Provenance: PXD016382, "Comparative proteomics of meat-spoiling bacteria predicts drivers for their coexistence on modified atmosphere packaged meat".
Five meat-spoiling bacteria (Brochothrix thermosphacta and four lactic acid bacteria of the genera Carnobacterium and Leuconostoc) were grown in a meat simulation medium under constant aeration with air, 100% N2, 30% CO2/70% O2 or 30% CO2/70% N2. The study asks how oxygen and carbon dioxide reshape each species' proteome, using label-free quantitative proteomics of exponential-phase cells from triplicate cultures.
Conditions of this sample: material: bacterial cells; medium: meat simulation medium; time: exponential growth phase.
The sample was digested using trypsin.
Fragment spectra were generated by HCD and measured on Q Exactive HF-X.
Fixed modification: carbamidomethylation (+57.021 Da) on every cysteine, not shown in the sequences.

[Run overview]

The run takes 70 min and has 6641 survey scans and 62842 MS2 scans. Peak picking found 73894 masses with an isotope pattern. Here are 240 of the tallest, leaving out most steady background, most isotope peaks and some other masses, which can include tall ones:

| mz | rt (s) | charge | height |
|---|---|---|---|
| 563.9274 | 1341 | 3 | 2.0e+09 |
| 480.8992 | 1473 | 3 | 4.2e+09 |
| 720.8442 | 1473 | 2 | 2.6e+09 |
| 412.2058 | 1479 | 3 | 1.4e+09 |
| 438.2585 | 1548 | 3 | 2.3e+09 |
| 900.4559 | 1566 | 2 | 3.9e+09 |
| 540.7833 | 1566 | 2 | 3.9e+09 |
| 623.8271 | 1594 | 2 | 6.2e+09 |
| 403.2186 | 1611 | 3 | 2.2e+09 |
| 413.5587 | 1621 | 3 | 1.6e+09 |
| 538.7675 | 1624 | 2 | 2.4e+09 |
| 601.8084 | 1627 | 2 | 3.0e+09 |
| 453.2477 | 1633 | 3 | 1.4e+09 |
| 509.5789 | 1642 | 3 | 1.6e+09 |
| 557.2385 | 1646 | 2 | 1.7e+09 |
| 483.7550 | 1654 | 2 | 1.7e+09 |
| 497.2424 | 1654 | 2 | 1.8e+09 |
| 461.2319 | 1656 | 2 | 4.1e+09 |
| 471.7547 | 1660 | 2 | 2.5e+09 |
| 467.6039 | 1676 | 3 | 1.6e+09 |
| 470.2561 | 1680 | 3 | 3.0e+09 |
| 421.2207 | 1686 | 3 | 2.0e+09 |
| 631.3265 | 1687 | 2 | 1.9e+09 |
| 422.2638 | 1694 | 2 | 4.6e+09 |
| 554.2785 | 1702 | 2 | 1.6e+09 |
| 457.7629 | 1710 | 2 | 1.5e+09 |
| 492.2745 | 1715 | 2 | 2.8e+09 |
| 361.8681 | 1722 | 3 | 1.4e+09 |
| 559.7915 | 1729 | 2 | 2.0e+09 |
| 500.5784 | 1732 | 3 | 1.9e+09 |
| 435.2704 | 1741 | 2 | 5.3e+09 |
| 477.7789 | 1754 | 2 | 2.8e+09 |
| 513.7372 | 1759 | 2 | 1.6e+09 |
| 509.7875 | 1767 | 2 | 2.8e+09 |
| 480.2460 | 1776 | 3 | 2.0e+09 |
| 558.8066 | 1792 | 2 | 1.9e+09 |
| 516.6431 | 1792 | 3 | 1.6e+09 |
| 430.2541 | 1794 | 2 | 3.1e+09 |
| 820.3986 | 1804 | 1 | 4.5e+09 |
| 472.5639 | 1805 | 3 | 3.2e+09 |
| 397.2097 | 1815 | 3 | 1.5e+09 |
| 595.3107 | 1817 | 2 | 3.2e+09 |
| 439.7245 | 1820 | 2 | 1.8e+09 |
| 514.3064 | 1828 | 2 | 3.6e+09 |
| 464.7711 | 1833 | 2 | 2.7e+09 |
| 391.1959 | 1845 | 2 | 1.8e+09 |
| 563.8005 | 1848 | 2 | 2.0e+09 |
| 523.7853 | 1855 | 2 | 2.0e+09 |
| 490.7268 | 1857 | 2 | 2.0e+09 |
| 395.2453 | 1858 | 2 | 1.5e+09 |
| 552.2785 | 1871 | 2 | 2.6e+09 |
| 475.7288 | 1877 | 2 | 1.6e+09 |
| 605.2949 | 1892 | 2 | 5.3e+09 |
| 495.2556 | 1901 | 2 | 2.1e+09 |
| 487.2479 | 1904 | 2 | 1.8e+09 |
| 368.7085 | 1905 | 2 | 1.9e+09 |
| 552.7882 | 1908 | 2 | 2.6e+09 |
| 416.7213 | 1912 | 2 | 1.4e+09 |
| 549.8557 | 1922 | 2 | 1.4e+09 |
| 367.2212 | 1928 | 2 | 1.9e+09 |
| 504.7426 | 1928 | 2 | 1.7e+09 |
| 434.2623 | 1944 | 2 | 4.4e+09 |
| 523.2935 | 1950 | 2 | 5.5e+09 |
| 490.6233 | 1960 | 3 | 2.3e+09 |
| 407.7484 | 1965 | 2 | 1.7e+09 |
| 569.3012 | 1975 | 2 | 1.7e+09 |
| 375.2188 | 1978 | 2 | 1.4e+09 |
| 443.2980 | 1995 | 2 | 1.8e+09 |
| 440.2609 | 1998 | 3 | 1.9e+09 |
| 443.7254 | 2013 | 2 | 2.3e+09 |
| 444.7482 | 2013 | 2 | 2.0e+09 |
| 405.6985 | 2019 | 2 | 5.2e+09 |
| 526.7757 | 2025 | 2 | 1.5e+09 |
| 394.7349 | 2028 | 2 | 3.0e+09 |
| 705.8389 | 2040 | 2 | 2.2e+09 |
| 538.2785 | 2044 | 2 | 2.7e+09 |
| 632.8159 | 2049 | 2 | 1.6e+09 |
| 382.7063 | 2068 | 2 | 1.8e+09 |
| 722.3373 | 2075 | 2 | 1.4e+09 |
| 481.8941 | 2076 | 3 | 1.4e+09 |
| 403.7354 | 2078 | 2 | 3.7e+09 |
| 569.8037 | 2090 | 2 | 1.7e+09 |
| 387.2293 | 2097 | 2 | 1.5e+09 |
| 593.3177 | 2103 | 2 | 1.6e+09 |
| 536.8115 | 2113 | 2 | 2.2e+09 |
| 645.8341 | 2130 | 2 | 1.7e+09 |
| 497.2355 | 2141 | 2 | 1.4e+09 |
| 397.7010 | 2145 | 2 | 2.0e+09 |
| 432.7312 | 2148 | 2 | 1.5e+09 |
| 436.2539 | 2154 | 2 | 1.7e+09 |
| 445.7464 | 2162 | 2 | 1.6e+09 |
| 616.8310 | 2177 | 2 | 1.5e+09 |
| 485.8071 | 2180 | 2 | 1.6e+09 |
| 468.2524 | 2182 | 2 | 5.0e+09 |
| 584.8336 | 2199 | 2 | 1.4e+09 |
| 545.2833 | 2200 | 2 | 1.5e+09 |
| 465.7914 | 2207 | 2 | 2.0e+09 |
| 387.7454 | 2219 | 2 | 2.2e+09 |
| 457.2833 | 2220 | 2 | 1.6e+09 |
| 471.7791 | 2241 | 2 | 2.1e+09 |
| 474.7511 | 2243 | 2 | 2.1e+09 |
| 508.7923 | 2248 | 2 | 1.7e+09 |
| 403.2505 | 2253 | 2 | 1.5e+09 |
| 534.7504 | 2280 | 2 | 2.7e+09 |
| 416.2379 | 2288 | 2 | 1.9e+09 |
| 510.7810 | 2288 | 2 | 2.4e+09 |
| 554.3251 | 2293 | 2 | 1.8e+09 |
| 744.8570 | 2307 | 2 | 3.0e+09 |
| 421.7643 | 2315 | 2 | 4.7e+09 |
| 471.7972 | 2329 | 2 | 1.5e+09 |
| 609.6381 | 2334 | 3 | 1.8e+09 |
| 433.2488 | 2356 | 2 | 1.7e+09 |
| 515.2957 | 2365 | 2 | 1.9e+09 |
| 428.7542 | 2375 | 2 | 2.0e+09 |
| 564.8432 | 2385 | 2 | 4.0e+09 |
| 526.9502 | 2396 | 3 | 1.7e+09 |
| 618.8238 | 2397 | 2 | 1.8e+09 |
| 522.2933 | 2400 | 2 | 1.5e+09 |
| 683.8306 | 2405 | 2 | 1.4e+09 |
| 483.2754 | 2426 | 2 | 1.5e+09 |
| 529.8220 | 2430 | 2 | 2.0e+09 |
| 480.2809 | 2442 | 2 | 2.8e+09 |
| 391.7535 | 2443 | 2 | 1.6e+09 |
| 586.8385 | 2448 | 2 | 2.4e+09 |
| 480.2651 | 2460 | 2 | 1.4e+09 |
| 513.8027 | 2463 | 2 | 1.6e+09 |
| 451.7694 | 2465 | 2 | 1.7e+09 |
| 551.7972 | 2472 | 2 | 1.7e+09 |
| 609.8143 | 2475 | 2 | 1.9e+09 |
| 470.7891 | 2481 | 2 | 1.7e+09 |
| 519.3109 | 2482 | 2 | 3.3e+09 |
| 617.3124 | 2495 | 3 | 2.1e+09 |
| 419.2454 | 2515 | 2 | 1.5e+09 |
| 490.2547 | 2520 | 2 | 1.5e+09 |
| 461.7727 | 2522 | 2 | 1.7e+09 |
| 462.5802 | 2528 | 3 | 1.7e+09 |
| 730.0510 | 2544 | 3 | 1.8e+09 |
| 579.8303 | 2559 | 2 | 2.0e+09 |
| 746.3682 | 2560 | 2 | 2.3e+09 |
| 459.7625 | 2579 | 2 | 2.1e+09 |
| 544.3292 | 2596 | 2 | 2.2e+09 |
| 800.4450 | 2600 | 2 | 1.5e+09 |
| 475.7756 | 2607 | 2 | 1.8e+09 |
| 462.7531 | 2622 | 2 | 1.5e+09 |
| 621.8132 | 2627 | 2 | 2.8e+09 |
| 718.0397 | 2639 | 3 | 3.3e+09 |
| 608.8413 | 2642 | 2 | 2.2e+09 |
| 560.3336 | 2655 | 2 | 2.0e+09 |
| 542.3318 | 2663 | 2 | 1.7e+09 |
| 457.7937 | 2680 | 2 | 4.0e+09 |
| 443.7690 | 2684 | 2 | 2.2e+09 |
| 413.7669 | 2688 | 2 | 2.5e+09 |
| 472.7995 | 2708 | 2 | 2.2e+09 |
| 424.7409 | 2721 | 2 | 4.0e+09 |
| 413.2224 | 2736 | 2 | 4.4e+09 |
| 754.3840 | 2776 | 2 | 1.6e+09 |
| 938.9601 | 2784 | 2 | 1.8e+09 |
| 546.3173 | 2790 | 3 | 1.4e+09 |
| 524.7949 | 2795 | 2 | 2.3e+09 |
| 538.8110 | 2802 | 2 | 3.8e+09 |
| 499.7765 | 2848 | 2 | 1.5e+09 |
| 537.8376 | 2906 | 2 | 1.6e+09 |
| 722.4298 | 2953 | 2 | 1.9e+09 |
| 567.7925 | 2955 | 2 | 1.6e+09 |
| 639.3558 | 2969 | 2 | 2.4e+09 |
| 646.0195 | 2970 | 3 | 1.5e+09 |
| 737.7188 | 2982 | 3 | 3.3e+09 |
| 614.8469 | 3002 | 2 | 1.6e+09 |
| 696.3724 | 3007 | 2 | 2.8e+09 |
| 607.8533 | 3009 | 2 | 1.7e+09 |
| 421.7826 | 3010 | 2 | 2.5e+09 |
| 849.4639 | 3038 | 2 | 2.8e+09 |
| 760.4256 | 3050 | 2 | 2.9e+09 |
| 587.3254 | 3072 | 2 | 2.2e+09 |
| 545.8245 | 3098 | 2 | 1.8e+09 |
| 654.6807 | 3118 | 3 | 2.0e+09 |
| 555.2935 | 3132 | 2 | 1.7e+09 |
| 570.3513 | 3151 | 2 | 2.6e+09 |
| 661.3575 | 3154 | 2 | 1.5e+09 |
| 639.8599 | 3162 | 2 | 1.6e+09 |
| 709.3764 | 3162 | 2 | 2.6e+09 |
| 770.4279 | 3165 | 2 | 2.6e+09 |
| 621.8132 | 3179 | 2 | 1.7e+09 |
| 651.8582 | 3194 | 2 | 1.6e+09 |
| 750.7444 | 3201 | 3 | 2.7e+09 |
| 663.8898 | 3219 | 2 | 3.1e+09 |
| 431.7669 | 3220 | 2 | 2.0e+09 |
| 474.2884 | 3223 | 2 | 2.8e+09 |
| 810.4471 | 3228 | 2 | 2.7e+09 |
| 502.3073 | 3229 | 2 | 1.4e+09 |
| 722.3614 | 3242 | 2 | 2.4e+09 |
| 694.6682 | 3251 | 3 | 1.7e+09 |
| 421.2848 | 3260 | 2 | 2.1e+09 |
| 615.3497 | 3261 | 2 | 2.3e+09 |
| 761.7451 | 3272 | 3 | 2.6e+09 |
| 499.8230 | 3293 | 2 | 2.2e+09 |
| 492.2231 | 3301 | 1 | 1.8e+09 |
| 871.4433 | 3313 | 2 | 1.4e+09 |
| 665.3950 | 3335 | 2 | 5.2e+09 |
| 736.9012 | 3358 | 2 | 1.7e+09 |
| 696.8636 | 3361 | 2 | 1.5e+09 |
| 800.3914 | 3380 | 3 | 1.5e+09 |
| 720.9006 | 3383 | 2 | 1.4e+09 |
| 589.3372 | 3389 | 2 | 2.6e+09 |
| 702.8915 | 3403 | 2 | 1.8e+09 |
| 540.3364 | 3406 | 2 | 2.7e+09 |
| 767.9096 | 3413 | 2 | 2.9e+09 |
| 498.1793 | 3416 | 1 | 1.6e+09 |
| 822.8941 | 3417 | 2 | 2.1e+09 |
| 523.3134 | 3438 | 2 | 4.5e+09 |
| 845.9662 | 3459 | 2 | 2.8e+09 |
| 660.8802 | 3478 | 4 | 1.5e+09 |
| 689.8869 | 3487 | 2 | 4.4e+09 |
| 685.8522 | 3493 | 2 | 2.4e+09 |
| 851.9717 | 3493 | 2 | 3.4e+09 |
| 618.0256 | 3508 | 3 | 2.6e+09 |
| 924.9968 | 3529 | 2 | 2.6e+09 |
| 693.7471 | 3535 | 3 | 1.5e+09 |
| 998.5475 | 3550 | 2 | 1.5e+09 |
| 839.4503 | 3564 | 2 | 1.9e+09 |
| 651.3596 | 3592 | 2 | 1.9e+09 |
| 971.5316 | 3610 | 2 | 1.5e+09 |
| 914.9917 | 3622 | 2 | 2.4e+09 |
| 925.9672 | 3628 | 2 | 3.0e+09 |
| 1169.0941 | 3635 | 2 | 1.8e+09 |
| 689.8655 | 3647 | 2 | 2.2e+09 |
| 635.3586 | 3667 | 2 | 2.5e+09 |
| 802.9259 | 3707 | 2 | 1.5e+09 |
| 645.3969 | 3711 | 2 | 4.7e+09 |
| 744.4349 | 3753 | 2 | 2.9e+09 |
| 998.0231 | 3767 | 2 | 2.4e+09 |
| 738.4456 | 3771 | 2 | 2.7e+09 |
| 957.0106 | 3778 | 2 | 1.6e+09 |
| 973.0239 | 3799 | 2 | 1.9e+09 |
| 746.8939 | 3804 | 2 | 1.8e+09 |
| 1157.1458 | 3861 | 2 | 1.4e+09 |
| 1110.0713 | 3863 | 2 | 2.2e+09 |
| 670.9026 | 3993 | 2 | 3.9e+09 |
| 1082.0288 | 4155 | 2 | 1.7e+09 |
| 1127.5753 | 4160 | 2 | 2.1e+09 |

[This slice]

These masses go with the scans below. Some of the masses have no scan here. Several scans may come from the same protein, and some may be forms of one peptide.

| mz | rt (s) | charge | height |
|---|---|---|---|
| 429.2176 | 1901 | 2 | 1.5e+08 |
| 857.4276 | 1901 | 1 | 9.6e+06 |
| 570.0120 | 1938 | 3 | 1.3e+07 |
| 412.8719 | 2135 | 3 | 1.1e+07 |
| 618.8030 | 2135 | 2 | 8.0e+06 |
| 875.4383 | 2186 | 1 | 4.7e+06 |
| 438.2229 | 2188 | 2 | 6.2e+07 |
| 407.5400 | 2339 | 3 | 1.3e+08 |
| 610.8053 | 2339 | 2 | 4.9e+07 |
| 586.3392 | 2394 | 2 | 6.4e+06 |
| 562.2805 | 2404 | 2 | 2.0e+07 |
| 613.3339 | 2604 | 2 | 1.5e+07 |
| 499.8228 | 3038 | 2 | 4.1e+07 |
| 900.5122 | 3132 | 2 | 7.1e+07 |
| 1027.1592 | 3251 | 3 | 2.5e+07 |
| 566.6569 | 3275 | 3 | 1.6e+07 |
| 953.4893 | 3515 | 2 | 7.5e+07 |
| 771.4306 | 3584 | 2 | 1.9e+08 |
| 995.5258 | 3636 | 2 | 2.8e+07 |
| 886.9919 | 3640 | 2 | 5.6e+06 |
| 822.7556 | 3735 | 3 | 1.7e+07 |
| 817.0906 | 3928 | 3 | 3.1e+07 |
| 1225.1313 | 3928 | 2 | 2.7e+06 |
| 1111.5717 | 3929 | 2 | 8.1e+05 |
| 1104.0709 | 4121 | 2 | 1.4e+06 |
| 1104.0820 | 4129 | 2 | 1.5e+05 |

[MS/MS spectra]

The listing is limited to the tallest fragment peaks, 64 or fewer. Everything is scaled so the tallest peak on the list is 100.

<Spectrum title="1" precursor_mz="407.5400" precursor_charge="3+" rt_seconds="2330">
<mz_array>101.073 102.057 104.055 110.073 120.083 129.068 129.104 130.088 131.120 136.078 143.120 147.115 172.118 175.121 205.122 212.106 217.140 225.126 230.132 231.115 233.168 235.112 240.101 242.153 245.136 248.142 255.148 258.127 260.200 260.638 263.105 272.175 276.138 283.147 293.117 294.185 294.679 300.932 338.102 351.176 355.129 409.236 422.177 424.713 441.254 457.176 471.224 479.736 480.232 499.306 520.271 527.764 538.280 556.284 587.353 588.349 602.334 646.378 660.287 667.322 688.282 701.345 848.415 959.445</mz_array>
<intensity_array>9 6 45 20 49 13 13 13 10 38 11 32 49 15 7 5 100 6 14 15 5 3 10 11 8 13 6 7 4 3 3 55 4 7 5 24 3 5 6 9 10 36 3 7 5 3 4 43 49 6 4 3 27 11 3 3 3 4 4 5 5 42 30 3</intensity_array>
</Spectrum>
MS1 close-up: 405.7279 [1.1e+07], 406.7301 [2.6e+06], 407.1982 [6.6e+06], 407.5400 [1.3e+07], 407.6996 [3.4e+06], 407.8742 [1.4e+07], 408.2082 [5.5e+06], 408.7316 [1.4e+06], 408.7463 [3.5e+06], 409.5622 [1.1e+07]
First choice: MIQFYEHPR
Confidence: 0.99
Protein: Arsenate reductase family protein (RAK27_00465, A0AAW9JY41)
Peak identities: 101.073 immonium Q; 102.057 immonium E; 104.055 immonium M; 110.073 immonium H; 120.083 immonium F; 136.078 immonium Y; 175.121 y(1); 205.122 y(3)++; 217.140 a(2); 242.153 int IQ; 245.136 b(2); 248.142 int QF-CO; 255.148 y(2)-NH3; 260.638 y(4)-H2O++; 272.175 y(2); 276.138 int QF; 293.117 int YE; 351.176 y(5)++; 409.236 y(3); 424.713 y(6)++; 479.736 y(7)-H2O++; 480.232 y(7)-NH3++; 520.271 y(4)-H2O; 538.280 y(4); 701.345 y(5); 848.415 y(6); 959.445 y(7)-NH3

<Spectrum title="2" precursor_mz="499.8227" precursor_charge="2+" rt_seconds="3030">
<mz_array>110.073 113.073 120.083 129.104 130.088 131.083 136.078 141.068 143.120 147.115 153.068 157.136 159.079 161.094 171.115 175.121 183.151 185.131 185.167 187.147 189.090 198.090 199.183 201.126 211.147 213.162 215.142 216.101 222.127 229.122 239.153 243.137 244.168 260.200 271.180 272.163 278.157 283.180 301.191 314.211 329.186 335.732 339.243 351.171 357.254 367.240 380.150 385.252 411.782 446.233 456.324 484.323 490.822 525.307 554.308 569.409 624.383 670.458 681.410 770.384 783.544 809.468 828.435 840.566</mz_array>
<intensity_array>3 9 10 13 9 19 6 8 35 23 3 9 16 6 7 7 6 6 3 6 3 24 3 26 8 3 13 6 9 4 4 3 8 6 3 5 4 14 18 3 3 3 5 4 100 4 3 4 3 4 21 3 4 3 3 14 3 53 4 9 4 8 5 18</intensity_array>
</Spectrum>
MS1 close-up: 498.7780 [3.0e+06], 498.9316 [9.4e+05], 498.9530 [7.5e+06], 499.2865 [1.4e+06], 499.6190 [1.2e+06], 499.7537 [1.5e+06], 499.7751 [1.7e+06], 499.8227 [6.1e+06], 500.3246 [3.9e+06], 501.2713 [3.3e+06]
First choice: GTGITLVPLK
Confidence: 0.99
Protein: SsrA-binding protein (smpB, A0AAW9JPD3)
Peak identities: 129.104 y(1)-H2O; 130.088 y(1)-NH3; 131.083 a(2); 141.068 b(2)-H2O; 143.120 int GI-CO; 147.115 y(1); 159.079 b(2); 171.115 int GI; 183.151 int PL-CO; 185.167 int LV-CO; 187.147 int IT-CO; 198.090 b(3)-H2O; 211.147 int PL; 213.162 int LV; 215.142 int IT; 216.101 b(3); 260.200 y(2); 272.163 int TGI; 301.191 a(4); 314.211 int TLV; 329.186 b(4); 335.732 y(6)++; 339.243 y(3)-H2O; 357.254 y(3); 385.252 int GITL; 411.782 y(8)-H2O++; 456.324 y(4); 490.822 precursor-H2O++; 525.307 b(6)-H2O; 569.409 y(5); 624.383 b(7)-H2O; 670.458 y(6); 783.544 y(7); 840.566 y(8)

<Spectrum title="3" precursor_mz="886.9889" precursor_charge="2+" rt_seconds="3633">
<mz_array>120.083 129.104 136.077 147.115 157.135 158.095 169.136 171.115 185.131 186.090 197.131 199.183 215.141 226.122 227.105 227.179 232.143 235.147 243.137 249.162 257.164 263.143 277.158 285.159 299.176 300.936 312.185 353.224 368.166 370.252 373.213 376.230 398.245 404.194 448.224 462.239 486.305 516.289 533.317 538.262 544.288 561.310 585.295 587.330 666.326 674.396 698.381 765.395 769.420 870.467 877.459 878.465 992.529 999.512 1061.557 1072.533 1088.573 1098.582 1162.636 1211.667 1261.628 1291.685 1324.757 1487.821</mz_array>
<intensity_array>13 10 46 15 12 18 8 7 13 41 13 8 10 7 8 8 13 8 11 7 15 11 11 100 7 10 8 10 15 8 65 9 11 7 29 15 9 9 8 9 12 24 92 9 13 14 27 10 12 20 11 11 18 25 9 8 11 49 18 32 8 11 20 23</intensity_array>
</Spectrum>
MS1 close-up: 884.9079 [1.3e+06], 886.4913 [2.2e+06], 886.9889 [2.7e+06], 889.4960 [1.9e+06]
First choice: NAVYLIVETALPDPEK via the M+1 peak
Confidence: 0.99
Protein: Peptidase (CNY62_04245, A0A1D2LLM6, Brochothrix thermosphacta)
Peak identities: 129.104 y(1)-H2O; 136.077 immonium Y; 147.115 y(1); 157.135 int AL-CO; 158.095 a(2); 171.115 int AV; 185.131 int AL; 186.090 b(2); 199.183 int LI-CO; 227.105 int PE; 227.179 int LI; 235.147 int VY-CO; 249.162 int YL-CO; 257.164 a(3); 263.143 int VY; 277.158 int YL; 285.159 b(3); 373.213 y(3); 376.230 int VYL; 448.224 b(4); 533.317 a(5); 544.288 b(5)-NH3; 561.310 b(5); 585.295 y(5); 674.396 b(6); 698.381 y(6); 769.420 y(7); 870.467 y(8); 999.512 y(9); 1098.582 y(10); 1211.667 y(11); 1324.757 y(12); 1487.821 y(13)

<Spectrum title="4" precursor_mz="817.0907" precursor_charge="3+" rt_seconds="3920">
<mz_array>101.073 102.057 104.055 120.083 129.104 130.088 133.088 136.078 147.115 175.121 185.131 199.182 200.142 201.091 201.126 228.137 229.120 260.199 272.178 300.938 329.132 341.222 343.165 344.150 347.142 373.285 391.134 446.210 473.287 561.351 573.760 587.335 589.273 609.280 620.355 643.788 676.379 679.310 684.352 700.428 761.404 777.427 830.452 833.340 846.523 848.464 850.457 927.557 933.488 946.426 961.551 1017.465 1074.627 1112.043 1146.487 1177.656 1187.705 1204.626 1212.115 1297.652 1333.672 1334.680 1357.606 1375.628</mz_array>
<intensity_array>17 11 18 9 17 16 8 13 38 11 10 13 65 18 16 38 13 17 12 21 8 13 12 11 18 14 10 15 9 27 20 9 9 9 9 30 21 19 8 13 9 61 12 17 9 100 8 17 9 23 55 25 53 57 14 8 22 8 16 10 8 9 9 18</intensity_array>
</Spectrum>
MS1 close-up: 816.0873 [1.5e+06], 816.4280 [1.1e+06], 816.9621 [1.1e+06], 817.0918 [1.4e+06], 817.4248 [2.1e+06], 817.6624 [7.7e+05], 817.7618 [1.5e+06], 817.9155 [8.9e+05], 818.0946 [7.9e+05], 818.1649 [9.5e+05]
First choice: DKIDDMDIAEASALLATDGMLIK
Confidence: 0.98
Protein: Arsenate reductase family protein (RAK27_00465, A0AAW9JY41)
Peak identities: 102.057 immonium E; 104.055 immonium M; 129.104 y(1)-H2O; 130.088 y(1)-NH3; 147.115 y(1); 185.131 int IA; 201.091 int AE; 201.126 int ID-CO; 229.120 int ID; 260.199 y(2); 344.150 int IDD; 373.285 y(3); 561.351 y(5); 573.760 b(10)++; 609.280 b(11)++; 643.788 b(12)-H2O++; 676.379 y(6); 679.310 b(13)-H2O++; 777.427 y(7); 830.452 y(8)-H2O; 833.340 b(7); 848.464 y(8); 946.426 b(8); 961.551 y(9); 1017.465 b(9); 1074.627 y(10); 1357.606 b(13)-H2O; 1375.628 b(13)
Further peaks fit a co-eluting peptide: MSQVLFNLINNAIR, charge 2, m/z 816.96; its peaks: 175.121 y(1); 347.142 b(3); 446.210 b(4); 473.287 y(4); 587.335 y(5); 1187.705 y(10)

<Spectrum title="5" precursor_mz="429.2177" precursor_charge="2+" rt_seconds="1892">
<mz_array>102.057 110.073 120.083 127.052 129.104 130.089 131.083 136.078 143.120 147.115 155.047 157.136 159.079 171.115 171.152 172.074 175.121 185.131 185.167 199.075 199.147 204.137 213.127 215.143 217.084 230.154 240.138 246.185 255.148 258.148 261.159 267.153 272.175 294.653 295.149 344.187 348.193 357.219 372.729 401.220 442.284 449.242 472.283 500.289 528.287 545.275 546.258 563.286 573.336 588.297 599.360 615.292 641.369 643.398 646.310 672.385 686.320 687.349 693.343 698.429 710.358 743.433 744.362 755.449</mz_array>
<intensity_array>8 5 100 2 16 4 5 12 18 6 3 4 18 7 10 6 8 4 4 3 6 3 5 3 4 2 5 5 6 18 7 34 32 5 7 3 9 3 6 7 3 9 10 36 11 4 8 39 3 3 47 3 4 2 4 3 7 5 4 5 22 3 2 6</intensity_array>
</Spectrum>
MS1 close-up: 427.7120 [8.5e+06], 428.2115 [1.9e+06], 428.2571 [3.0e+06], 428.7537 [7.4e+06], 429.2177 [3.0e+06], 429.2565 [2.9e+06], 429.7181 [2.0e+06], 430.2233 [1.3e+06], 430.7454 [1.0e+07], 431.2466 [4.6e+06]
First choice: FFNTSGGK
Confidence: 0.99
Protein: Arsenate reductase family protein (RAK27_00465, A0AAW9JY41)
Peak identities: 120.083 immonium F; 129.104 y(1)-H2O; 130.089 y(1)-NH3; 147.115 y(1); 204.137 y(2); 261.159 y(3); 267.153 a(2); 295.149 b(2); 348.193 y(4); 449.242 y(5); 545.275 y(6)-H2O; 546.258 y(6)-NH3; 563.286 y(6); 710.358 y(7)
Further peaks fit a co-eluting peptide: TGVVVEPR, charge 2, m/z 428.75; its peaks: 159.079 b(2); 175.121 y(1); 258.148 b(3); 272.175 y(2); 357.219 b(4); 401.220 y(3); 500.289 y(4); 599.360 y(5); 698.429 y(6); 755.449 y(7)

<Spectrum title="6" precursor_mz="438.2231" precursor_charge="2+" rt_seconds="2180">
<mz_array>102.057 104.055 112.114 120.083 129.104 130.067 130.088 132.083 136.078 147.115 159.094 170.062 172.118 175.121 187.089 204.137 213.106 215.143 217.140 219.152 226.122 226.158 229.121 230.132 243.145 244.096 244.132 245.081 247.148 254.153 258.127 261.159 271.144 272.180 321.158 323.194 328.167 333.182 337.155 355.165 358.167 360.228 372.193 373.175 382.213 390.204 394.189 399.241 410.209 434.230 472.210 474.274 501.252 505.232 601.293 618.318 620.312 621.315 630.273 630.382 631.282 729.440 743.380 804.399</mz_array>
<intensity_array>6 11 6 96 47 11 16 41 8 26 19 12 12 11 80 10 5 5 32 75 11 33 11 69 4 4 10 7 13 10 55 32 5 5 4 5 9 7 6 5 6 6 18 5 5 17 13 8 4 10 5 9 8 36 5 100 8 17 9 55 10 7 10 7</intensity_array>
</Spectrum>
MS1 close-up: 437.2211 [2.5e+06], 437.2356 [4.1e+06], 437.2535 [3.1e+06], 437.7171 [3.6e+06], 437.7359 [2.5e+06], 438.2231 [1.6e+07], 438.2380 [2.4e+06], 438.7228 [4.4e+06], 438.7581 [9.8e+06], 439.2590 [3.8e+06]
First choice: AWLDENK
Confidence: 0.99
Protein: Arsenate reductase family protein (RAK27_00465, A0AAW9JY41)
Peak identities: 102.057 immonium E; 129.104 y(1)-H2O; 130.088 y(1)-NH3; 147.115 y(1); 159.094 immonium W; 230.132 a(2); 244.132 y(2)-NH3; 258.127 b(2); 261.159 y(2); 358.167 int LDE; 372.193 y(3)-H2O; 373.175 y(3)-NH3; 390.204 y(3); 394.189 y(6)-NH3++; 472.210 int LDEN; 505.232 y(4); 601.293 y(5)-NH3; 618.318 y(5); 804.399 y(6)

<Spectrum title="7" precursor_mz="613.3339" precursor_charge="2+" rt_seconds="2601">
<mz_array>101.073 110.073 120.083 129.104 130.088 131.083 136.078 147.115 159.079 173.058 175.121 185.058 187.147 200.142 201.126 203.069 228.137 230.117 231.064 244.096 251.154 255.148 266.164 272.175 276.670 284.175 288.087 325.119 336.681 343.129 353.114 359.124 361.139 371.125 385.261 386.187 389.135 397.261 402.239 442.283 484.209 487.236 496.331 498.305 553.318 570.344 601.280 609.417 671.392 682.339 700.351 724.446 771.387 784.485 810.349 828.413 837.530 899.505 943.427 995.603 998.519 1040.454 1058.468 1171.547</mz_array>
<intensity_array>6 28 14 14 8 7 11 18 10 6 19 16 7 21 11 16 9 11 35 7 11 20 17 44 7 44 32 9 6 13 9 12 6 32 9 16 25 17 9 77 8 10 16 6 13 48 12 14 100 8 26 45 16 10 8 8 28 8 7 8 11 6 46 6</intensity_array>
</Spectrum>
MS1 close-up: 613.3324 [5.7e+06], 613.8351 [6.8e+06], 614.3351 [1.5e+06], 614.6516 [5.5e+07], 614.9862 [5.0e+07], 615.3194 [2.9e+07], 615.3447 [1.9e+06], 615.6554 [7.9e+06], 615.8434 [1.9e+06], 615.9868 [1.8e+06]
First choice: DDGTIDIVIHK
Confidence: 0.99
Protein: Peptidase (CNY62_04245, A0A1D2LLM6, Brochothrix thermosphacta)
Peak identities: 110.073 immonium H; 129.104 y(1)-H2O; 130.088 y(1)-NH3; 147.115 y(1); 203.069 a(2); 231.064 b(2); 266.164 y(2)-H2O; 284.175 y(2); 288.087 b(3); 361.139 a(4); 371.125 b(4)-H2O; 389.135 b(4); 397.261 y(3); 484.209 b(5)-H2O; 496.331 y(4); 498.305 y(9)++; 609.417 y(5); 724.446 y(6); 837.530 y(7); 995.603 y(9)

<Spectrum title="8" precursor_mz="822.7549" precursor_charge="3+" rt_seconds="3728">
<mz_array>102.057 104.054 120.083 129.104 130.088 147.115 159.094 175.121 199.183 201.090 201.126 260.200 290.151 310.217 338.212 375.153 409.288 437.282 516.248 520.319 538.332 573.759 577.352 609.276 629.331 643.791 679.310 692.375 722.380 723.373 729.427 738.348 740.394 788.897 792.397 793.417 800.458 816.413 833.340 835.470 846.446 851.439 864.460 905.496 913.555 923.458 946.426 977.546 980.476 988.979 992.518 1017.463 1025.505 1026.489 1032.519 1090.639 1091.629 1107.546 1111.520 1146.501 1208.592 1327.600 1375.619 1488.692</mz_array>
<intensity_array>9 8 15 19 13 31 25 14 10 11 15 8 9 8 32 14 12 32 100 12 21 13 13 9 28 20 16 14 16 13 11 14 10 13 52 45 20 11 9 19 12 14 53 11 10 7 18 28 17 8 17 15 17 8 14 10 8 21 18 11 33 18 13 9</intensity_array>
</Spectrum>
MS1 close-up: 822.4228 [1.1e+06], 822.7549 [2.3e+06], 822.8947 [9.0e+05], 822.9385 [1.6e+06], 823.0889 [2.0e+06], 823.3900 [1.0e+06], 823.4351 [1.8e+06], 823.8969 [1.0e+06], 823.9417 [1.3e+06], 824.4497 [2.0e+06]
First choice: DKIDDMDIAEASALLATDGM[Oxidation]LIK via the M+1 peak
Confidence: 0.99
Protein: Arsenate reductase family protein (RAK27_00465, A0AAW9JY41)
Peak identities: 102.057 immonium E; 104.054 immonium M; 129.104 y(1)-H2O; 130.088 y(1)-NH3; 147.115 y(1); 260.200 y(2); 520.319 y(4); 573.759 b(10)++; 577.352 y(5); 609.276 b(11)++; 643.791 b(12)-H2O++; 679.310 b(13)-H2O++; 692.375 y(6); 792.397 b(15)-H2O++; 793.417 y(7); 800.458 y(8)-CH4SO; 816.413 precursor-H2O+++; 833.340 b(7); 846.446 y(8)-H2O; 864.460 y(8); 946.426 b(8); 977.546 y(9); 988.979 y(19)-NH3++; 1017.463 b(9); 1090.639 y(10); 1146.501 b(10); 1375.619 b(13); 1488.692 b(14)

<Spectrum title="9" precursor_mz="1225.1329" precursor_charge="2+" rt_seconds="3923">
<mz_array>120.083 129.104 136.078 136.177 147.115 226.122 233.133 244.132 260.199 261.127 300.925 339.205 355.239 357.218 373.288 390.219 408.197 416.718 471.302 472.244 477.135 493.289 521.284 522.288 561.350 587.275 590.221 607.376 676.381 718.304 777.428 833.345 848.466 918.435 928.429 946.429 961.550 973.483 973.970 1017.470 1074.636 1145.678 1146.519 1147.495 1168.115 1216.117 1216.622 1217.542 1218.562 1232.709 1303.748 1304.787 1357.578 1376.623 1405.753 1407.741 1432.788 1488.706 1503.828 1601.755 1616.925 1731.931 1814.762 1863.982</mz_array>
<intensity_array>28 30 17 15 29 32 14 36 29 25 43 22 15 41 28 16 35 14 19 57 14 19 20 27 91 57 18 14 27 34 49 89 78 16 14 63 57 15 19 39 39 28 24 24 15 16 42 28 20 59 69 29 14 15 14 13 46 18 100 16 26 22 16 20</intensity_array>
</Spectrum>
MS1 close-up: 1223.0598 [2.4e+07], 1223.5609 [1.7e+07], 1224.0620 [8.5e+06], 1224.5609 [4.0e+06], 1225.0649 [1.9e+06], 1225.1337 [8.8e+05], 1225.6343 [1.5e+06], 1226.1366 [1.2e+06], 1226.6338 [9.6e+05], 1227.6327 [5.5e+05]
Same neutral mass as scan 4, in a different charge state and at about the same time. Shared peaks include scan 4's y(2), y(3), y(5), y(6), y(7), y(8), y(9) and y(10).
First choice: DKIDDMDIAEASALLATDGMLIK
Confidence: 0.99
Protein: Arsenate reductase family protein (RAK27_00465, A0AAW9JY41)
Peak identities: 129.104 y(1)-H2O; 147.115 y(1); 226.122 b(2)-H2O; 244.132 b(2); 260.199 y(2); 339.205 b(3)-H2O; 357.218 b(3); 373.288 y(3); 472.244 b(4); 477.135 int DDMD; 561.350 y(5); 587.275 b(5); 676.381 y(6); 777.428 y(7); 833.345 b(7); 848.466 y(8); 918.435 a(8); 928.429 b(8)-H2O; 946.429 b(8); 961.550 y(9); 1017.470 b(9); 1074.636 y(10); 1145.678 y(11); 1146.519 b(10); 1216.117 precursor-H2O++; 1216.622 precursor-NH3++; 1217.542 b(11); 1232.709 y(12); 1303.748 y(13); 1432.788 y(14); 1488.706 b(14); 1503.828 y(15); 1616.925 y(16); 1731.931 y(17)

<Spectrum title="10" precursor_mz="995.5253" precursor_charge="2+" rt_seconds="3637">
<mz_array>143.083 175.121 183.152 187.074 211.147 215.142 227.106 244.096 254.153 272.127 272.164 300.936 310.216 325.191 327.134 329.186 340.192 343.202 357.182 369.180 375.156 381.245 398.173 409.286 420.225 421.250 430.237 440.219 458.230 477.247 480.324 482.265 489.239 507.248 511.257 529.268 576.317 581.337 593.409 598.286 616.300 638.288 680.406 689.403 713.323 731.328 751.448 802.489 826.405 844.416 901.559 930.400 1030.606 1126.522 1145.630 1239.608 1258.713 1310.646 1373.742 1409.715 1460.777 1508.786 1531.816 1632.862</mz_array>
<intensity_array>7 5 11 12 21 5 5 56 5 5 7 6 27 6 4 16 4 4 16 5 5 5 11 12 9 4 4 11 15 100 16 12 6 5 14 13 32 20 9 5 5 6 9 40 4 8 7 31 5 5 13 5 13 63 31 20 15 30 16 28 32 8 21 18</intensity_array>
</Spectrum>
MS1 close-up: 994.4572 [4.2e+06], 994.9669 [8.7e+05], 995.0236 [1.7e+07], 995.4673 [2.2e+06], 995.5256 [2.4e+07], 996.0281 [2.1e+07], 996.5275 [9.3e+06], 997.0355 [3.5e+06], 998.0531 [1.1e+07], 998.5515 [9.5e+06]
First choice: AAEPLVVALPVYEMSTDGK
Confidence: 0.99
Protein: Peptidase (CNY62_04245, A0A1D2LLM6, Brochothrix thermosphacta)
Peak identities: 143.083 b(2); 272.127 b(3); 310.216 int PLV; 340.192 int EPL; 369.180 b(4); 409.286 int PLVV; 480.324 int PLVVA; 482.265 b(5); 489.239 y(5)-H2O; 507.248 y(5); 581.337 b(6); 593.409 int PLVVAL; 638.288 y(6); 680.406 b(7); 751.448 b(8); 930.400 y(8); 1126.522 y(10); 1239.608 y(11); 1310.646 y(12); 1409.715 y(13); 1508.786 y(14)
Further peaks fit a co-eluting peptide: DAGLTASDIDEVILVGGSTR, charge 2, m/z 995.02; its peaks: 175.121 y(1); 187.074 b(2); 244.096 b(3); 357.182 b(4); 420.225 y(4); 458.230 b(5); 477.247 y(5); 529.268 b(6); 576.317 y(6); 616.300 b(7); 689.403 y(7); 731.328 b(8); 802.489 y(8); 844.416 b(9); 901.559 y(9); 1030.606 y(10); 1145.630 y(11); 1258.713 y(12); 1373.742 y(13); 1460.777 y(14); 1531.816 y(15); 1632.862 y(16)

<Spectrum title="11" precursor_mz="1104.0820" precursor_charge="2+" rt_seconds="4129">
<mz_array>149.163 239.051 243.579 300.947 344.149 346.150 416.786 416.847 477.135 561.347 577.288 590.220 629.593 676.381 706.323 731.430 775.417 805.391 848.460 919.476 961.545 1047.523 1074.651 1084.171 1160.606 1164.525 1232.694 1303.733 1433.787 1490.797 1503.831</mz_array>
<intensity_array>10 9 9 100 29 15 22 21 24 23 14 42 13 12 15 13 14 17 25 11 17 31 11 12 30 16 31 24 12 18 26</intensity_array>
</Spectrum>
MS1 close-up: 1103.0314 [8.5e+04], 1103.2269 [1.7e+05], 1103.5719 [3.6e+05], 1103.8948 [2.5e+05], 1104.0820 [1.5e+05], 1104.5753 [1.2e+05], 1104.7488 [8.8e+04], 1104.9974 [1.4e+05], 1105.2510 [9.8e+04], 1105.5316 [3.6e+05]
First choice: IDDMDIAEASALLATDGMLIK via the M+1 peak
Confidence: 0.90
Protein: Arsenate reductase family protein (RAK27_00465, A0AAW9JY41)
Peak identities: 344.149 b(3); 477.135 int DDMD; 561.347 y(5); 590.220 b(5); 676.381 y(6); 848.460 y(8); 961.545 y(9); 1074.651 y(10); 1232.694 y(12); 1303.733 y(13); 1503.831 y(15)

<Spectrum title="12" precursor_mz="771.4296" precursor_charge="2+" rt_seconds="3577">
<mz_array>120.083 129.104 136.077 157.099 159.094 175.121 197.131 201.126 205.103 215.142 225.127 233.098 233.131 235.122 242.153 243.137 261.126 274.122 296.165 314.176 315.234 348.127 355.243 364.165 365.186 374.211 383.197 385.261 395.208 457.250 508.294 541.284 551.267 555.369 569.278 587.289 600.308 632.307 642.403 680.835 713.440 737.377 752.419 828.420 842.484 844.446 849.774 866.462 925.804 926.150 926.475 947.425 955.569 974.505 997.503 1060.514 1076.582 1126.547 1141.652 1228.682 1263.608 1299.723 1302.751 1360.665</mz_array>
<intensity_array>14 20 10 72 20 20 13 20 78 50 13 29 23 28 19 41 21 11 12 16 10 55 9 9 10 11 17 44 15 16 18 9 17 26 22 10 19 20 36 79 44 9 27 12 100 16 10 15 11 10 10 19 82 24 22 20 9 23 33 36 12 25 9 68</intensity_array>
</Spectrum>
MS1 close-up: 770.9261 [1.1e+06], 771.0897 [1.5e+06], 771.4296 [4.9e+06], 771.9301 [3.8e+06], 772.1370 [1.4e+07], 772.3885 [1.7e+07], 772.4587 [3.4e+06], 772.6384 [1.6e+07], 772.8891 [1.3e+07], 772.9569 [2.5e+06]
First choice: ELASWIEASGLPIR
Confidence: 0.99
Protein: Arsenate reductase family protein (RAK27_00465, A0AAW9JY41)
Peak identities: 159.094 immonium W; 175.121 y(1); 215.142 a(2); 225.127 b(2)-H2O; 243.137 b(2); 296.165 b(3)-H2O; 314.176 b(3); 383.197 b(4)-H2O; 385.261 y(3); 555.369 y(5); 569.278 b(5)-H2O; 587.289 b(5); 642.403 y(6); 713.440 y(7); 842.484 y(8); 955.569 y(9); 1141.652 y(10); 1228.682 y(11); 1299.723 y(12)

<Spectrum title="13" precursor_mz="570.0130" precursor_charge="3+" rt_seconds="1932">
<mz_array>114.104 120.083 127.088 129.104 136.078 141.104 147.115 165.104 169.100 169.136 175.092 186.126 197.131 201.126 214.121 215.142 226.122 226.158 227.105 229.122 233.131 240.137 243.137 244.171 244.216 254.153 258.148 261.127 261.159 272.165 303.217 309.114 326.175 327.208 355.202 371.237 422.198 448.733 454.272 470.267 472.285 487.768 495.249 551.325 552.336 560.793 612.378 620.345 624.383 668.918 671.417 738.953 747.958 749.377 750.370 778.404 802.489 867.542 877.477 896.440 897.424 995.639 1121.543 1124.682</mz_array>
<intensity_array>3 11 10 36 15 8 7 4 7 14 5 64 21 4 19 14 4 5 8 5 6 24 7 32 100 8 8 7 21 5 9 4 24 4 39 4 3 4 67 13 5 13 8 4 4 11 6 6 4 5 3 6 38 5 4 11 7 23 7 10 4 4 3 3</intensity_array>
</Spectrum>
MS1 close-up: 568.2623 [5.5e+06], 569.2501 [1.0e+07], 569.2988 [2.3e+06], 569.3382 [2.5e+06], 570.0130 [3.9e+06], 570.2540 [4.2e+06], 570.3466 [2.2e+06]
First choice: NVGTIVEKPVTPTKPK
Confidence: 0.99
Protein: Peptidase (CNY62_04245, A0A1D2LLM6, Brochothrix thermosphacta)
Peak identities: 129.104 y(1)-H2O; 147.115 y(1); 186.126 a(2); 214.121 b(2); 226.158 y(2)-H2O; 240.137 int VGT-H2O; 244.171 y(2); 254.153 int GTI-H2O; 258.148 int VGT; 272.165 int GTI; 327.208 y(6)-H2O++; 355.202 int EKP; 454.272 int VEKP; 612.378 y(11)++; 624.383 int PVTPTK; 668.918 y(12)++; 671.417 y(6); 738.953 y(14)-H2O++; 747.958 y(14)++; 867.542 y(8); 995.639 y(9); 1124.682 y(10)

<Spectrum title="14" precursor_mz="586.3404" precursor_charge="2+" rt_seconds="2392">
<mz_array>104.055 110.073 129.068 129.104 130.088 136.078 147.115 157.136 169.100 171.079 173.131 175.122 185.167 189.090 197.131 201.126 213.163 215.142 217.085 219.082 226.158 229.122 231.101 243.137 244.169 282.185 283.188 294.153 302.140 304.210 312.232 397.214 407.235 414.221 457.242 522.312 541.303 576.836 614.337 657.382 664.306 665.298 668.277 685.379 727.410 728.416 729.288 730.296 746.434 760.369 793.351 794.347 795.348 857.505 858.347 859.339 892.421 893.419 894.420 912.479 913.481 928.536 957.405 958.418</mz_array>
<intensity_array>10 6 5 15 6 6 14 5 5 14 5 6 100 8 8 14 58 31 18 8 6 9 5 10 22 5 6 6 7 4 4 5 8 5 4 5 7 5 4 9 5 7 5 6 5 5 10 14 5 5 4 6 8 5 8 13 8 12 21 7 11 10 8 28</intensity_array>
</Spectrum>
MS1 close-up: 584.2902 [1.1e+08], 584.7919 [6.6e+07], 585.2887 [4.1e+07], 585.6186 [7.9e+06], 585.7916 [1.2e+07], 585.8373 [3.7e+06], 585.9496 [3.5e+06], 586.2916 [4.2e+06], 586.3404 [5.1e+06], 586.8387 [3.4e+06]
First choice: ELATVHLYPK via the M+1 peak
Confidence: 0.99
Protein: Peptidase (CNY62_04245, A0A1D2LLM6, Brochothrix thermosphacta)
Peak identities: 110.073 immonium H; 129.104 y(1)-H2O; 130.088 y(1)-NH3; 136.078 immonium Y; 147.115 y(1); 215.142 a(2); 226.158 y(2)-H2O; 243.137 b(2); 244.169 y(2); 397.214 b(4)-H2O; 407.235 y(3); 414.221 int HLY; 576.836 precursor-H2O++; 657.382 y(5); 746.434 b(7)-H2O; 857.505 y(7); 928.536 y(8)

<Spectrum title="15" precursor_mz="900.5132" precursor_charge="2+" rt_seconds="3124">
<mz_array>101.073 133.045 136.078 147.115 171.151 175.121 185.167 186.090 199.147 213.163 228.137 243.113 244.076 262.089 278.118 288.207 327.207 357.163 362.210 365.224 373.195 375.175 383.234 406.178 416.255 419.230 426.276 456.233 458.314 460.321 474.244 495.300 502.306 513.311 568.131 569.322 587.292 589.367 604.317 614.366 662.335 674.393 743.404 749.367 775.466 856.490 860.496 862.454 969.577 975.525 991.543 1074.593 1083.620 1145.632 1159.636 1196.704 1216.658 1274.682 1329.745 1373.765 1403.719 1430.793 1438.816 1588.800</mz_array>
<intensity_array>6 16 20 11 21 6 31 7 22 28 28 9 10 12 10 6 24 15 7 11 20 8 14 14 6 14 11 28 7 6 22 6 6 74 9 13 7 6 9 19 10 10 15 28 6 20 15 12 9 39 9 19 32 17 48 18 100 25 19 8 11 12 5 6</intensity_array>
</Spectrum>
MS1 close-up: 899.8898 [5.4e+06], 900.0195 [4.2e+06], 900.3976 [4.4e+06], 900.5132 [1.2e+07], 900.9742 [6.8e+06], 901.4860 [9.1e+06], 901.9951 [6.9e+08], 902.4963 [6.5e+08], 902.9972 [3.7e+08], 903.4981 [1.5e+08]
First choice: VVYNQINLLETPPTAK
Confidence: 0.99
Protein: Arsenate reductase family protein (RAK27_00465, A0AAW9JY41)
Peak identities: 101.073 immonium Q; 136.078 immonium Y; 147.115 y(1); 171.151 a(2); 199.147 b(2); 362.210 b(3); 406.178 int YNQ; 416.255 y(4); 495.300 y(5)-H2O; 513.311 y(5); 587.292 b(5)-NH3; 604.317 b(5); 743.404 y(7); 856.490 y(8); 969.577 y(9); 1083.620 y(10); 1196.704 y(11); 1438.816 y(13)
Further peaks fit a co-eluting peptide: VIGQEEAVDSVTDAVIR, charge 2, m/z 900.98; its peaks: 175.121 y(1); 213.163 b(2); 288.207 y(2); 458.314 y(4); 674.393 y(6); 860.496 y(8); 975.525 y(9); 1074.593 y(10); 1145.632 y(11); 1274.682 y(12); 1403.719 y(13); 1588.800 y(15)

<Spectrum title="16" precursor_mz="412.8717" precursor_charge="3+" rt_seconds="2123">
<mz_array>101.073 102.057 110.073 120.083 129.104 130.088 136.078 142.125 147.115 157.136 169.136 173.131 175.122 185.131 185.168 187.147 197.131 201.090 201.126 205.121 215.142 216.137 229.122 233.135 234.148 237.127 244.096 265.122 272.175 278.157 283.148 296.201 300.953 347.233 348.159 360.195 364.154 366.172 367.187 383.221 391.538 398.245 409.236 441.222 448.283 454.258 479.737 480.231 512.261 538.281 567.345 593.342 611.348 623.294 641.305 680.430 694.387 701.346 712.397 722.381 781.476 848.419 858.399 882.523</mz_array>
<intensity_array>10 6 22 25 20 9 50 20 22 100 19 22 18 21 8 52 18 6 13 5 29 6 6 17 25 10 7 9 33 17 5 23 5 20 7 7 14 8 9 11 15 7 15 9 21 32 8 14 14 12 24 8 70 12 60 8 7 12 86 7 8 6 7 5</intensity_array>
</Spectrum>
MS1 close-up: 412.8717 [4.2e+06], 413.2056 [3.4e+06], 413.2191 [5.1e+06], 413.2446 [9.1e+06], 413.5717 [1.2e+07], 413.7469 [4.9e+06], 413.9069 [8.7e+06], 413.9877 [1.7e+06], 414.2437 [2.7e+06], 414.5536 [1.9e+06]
Compared with scan 1, the neutral mass is about 16.00 Da heavier. The peaks in common include scan 1's y(1), y(2), y(3), y(3)++, y(4), y(5) and y(6).
First choice: M[Oxidation]IQFYEHPR
Confidence: 0.99
Protein: Arsenate reductase family protein (RAK27_00465, A0AAW9JY41)
Peak identities: 101.073 immonium Q; 102.057 immonium E; 110.073 immonium H; 120.083 immonium F; 136.078 immonium Y; 175.122 y(1); 197.131 b(2)-CH4SO; 205.121 y(3)++; 233.135 a(2); 272.175 y(2); 391.538 precursor-CH4SO+++; 409.236 y(3); 479.737 y(7)-H2O++; 480.231 y(7)-NH3++; 538.281 y(4); 701.346 y(5); 848.419 y(6)
Further peaks fit a co-eluting peptide: ITYTLSK, charge 2, m/z 413.24; its peaks: 147.115 y(1); 215.142 b(2); 234.148 y(2); 347.233 y(3); 448.283 y(4); 611.348 y(5); 712.397 y(6)

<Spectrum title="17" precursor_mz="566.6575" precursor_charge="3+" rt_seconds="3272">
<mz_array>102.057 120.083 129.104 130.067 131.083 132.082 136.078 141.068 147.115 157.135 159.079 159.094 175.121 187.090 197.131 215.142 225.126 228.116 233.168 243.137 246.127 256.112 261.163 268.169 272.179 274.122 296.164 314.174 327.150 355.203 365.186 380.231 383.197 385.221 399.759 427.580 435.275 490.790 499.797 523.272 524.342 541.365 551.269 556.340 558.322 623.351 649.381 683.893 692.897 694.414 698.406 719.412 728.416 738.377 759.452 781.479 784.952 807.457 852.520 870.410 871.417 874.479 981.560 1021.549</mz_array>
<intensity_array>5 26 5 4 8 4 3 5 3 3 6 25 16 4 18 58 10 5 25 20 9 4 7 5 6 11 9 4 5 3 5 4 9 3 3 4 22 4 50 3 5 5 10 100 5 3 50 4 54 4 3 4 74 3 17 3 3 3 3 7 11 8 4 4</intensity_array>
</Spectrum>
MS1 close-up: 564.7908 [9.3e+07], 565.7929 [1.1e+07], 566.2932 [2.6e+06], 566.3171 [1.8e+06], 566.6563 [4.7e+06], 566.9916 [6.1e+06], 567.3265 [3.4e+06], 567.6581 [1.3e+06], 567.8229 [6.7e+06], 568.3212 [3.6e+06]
Compared with scan 12, this peptide measures about 156.11 Da heavier. The peaks in common include scan 12's b(2), b(3) and y(1). Moved by the same mass: that scan's y(3) to 541.365 (y(4) here).
First choice: ELASWIEASGLPIRR
Confidence: 0.99
Protein: Arsenate reductase family protein (RAK27_00465, A0AAW9JY41)
Peak identities: 102.057 a(1); 131.083 int AS-CO; 141.068 int AS-H2O; 159.079 int AS; 159.094 immonium W; 175.121 y(1); 215.142 a(2); 225.126 b(2)-H2O; 243.137 b(2); 246.127 int SW-CO; 256.112 int SW-H2O; 268.169 int GLP; 274.122 int SW; 296.164 b(3)-H2O; 314.174 b(3); 355.203 int SGLP; 383.197 b(4)-H2O; 399.759 y(7)++; 435.275 y(8)++; 490.790 y(9)-H2O++; 499.797 y(9)++; 524.342 y(4)-NH3; 541.365 y(4); 556.340 y(10)++; 649.381 y(11)++; 683.893 y(12)-H2O++; 692.897 y(12)++; 719.412 y(13)-H2O++; 728.416 y(13)++; 781.479 y(7)-NH3; 784.952 y(14)++; 852.520 y(8)-NH3; 981.560 y(9)-NH3

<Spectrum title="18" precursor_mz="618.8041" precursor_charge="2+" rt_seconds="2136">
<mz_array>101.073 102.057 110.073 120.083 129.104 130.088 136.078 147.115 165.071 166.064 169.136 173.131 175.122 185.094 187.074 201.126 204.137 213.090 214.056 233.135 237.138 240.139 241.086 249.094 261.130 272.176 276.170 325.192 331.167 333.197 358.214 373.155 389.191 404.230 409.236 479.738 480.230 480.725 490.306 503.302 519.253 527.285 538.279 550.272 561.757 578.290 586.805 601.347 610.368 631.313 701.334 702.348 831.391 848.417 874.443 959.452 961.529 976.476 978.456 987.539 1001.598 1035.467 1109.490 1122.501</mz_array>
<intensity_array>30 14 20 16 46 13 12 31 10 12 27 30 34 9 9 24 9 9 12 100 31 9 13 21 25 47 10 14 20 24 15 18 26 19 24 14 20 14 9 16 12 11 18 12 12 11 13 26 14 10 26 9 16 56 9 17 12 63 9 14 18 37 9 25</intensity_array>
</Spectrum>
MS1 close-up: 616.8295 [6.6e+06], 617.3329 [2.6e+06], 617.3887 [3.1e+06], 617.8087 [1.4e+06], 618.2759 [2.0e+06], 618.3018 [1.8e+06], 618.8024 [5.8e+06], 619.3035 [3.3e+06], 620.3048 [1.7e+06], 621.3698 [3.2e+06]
Same neutral mass as scan 16, at another charge and at about the same time. Recurring here: that scan's y(1), y(2), y(3), y(4) and y(6).
First choice: M[Oxidation]IQFYEHPR
Confidence: 0.99
Protein: Arsenate reductase family protein (RAK27_00465, A0AAW9JY41)
Peak identities: 101.073 immonium Q; 102.057 immonium E; 110.073 immonium H; 120.083 immonium F; 136.078 immonium Y; 175.122 y(1); 233.135 a(2); 261.130 b(2); 272.176 y(2); 325.192 b(3)-CH4SO; 389.191 b(3); 409.236 y(3); 479.738 y(7)-H2O++; 480.230 y(7)-NH3++; 538.279 y(4); 586.805 precursor-CH4SO++; 831.391 y(6)-NH3; 848.417 y(6); 959.452 y(7)-NH3; 976.476 y(7)

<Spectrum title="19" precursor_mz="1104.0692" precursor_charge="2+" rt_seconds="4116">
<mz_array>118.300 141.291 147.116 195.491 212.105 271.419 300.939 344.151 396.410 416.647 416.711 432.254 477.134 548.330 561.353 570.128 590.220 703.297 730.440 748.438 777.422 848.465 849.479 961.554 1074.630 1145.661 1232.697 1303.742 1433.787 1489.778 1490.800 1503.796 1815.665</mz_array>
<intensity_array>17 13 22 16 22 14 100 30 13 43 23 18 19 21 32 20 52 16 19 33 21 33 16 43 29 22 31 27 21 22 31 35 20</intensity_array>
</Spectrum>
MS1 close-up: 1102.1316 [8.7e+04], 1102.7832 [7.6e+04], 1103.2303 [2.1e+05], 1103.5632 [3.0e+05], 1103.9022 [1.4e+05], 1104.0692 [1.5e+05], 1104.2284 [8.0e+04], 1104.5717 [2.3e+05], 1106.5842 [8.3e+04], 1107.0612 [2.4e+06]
First choice: IDDMDIAEASALLATDGMLIK via the M+1 peak
Confidence: 0.99
Protein: Arsenate reductase family protein (RAK27_00465, A0AAW9JY41)
Peak identities: 147.116 y(1); 344.151 b(3); 477.134 int DDMD; 561.353 y(5); 590.220 b(5); 703.297 b(6); 777.422 y(7); 848.465 y(8); 961.554 y(9); 1074.630 y(10); 1145.661 y(11); 1232.697 y(12); 1303.742 y(13); 1503.796 y(15)

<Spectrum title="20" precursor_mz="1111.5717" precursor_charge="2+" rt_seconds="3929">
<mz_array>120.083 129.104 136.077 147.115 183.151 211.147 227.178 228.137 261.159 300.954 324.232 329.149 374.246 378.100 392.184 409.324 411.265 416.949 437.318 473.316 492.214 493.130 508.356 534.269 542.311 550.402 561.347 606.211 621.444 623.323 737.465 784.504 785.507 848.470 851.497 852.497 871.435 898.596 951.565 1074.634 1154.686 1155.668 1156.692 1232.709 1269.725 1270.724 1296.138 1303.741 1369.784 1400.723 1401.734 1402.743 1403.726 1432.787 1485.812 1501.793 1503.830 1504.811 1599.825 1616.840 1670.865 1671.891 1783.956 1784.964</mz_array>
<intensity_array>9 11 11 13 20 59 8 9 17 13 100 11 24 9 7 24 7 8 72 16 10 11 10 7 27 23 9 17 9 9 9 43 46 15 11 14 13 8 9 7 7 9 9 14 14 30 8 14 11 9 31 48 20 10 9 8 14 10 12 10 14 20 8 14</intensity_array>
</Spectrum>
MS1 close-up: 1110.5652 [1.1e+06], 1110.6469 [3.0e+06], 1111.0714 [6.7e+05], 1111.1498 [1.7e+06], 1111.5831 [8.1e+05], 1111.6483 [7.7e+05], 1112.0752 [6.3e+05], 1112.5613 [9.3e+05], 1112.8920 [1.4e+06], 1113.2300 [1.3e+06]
Relative to scan 4, this peptide measures about 227.12 Da lighter. Shared peaks include that scan's y(1), y(5), y(8) and y(10). Shifted by that mass: that scan's b(7) to 606.211 (b(5) here).
First choice: IDDM[Oxidation]DIAEASALLATDGMLIK
Confidence: 0.90
Protein: Arsenate reductase family protein (RAK27_00465, A0AAW9JY41)
Peak identities: 129.104 y(1)-H2O; 147.115 y(1); 561.347 y(5); 606.211 b(5); 848.470 y(8); 1074.634 y(10); 1232.709 y(12); 1303.741 y(13); 1432.787 y(14); 1485.812 y(15)-H2O; 1503.830 y(15)

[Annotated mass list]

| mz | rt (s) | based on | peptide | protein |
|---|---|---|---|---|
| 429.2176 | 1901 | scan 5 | FFNTSGGK | Arsenate reductase family protein (A0AAW9JY41) |
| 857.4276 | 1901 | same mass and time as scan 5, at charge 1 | FFNTSGGK | Arsenate reductase family protein (A0AAW9JY41) |
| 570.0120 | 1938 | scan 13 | NVGTIVEKPVTPTKPK | Peptidase (A0A1D2LLM6) |
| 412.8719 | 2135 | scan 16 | M[Oxidation]IQFYEHPR | Arsenate reductase family protein (A0AAW9JY41) |
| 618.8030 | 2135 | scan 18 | M[Oxidation]IQFYEHPR | Arsenate reductase family protein (A0AAW9JY41) |
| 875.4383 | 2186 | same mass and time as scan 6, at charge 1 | AWLDENK | Arsenate reductase family protein (A0AAW9JY41) |
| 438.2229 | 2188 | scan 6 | AWLDENK | Arsenate reductase family protein (A0AAW9JY41) |
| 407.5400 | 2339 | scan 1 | MIQFYEHPR | Arsenate reductase family protein (A0AAW9JY41) |
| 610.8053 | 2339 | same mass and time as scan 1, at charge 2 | MIQFYEHPR | Arsenate reductase family protein (A0AAW9JY41) |
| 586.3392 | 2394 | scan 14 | ELATVHLYPK via the M+1 peak | Peptidase (A0A1D2LLM6) |
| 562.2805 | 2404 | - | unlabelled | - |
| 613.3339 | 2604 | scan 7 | DDGTIDIVIHK | Peptidase (A0A1D2LLM6) |
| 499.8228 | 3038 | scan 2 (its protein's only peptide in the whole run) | GTGITLVPLK | smpB (rests on one peptide) |
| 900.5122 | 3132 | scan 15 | VVYNQINLLETPPTAK | Arsenate reductase family protein (A0AAW9JY41) |
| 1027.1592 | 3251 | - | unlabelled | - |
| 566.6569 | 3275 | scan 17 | ELASWIEASGLPIRR | Arsenate reductase family protein (A0AAW9JY41) |
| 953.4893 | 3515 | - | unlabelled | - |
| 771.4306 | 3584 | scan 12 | ELASWIEASGLPIR | Arsenate reductase family protein (A0AAW9JY41) |
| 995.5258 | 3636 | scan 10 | AAEPLVVALPVYEMSTDGK | Peptidase (A0A1D2LLM6) |
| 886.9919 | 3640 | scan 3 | NAVYLIVETALPDPEK via the M+1 peak | Peptidase (A0A1D2LLM6) |
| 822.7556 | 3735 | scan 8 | DKIDDMDIAEASALLATDGM[Oxidation]LIK via the M+1 peak | Arsenate reductase family protein (A0AAW9JY41) |
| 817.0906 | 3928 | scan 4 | DKIDDMDIAEASALLATDGMLIK | Arsenate reductase family protein (A0AAW9JY41) |
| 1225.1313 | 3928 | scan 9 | DKIDDMDIAEASALLATDGMLIK | Arsenate reductase family protein (A0AAW9JY41) |
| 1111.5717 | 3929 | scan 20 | IDDM[Oxidation]DIAEASALLATDGMLIK | Arsenate reductase family protein (A0AAW9JY41) |
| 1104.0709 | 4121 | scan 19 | IDDMDIAEASALLATDGMLIK via the M+1 peak | Arsenate reductase family protein (A0AAW9JY41) |
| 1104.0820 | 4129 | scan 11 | IDDMDIAEASALLATDGMLIK via the M+1 peak | Arsenate reductase family protein (A0AAW9JY41) |

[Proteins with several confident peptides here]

- Scans 1, 4, 5, 6, 8, 9, 11, 12, 15, 16, 17, 18, 19 and 20: 8 peptides of Arsenate reductase family protein (RAK27_00465, A0AAW9JY41). These scans cover residues 1-9, 18-63 and 71-93 of its 117 residues.
- Scans 3, 7, 10, 13 and 14: 5 peptides of Peptidase (CNY62_04245, A0A1D2LLM6, Brochothrix thermosphacta). These scans cover residues 30-40, 131-146, 152-170 and 176-201 of its 243 residues.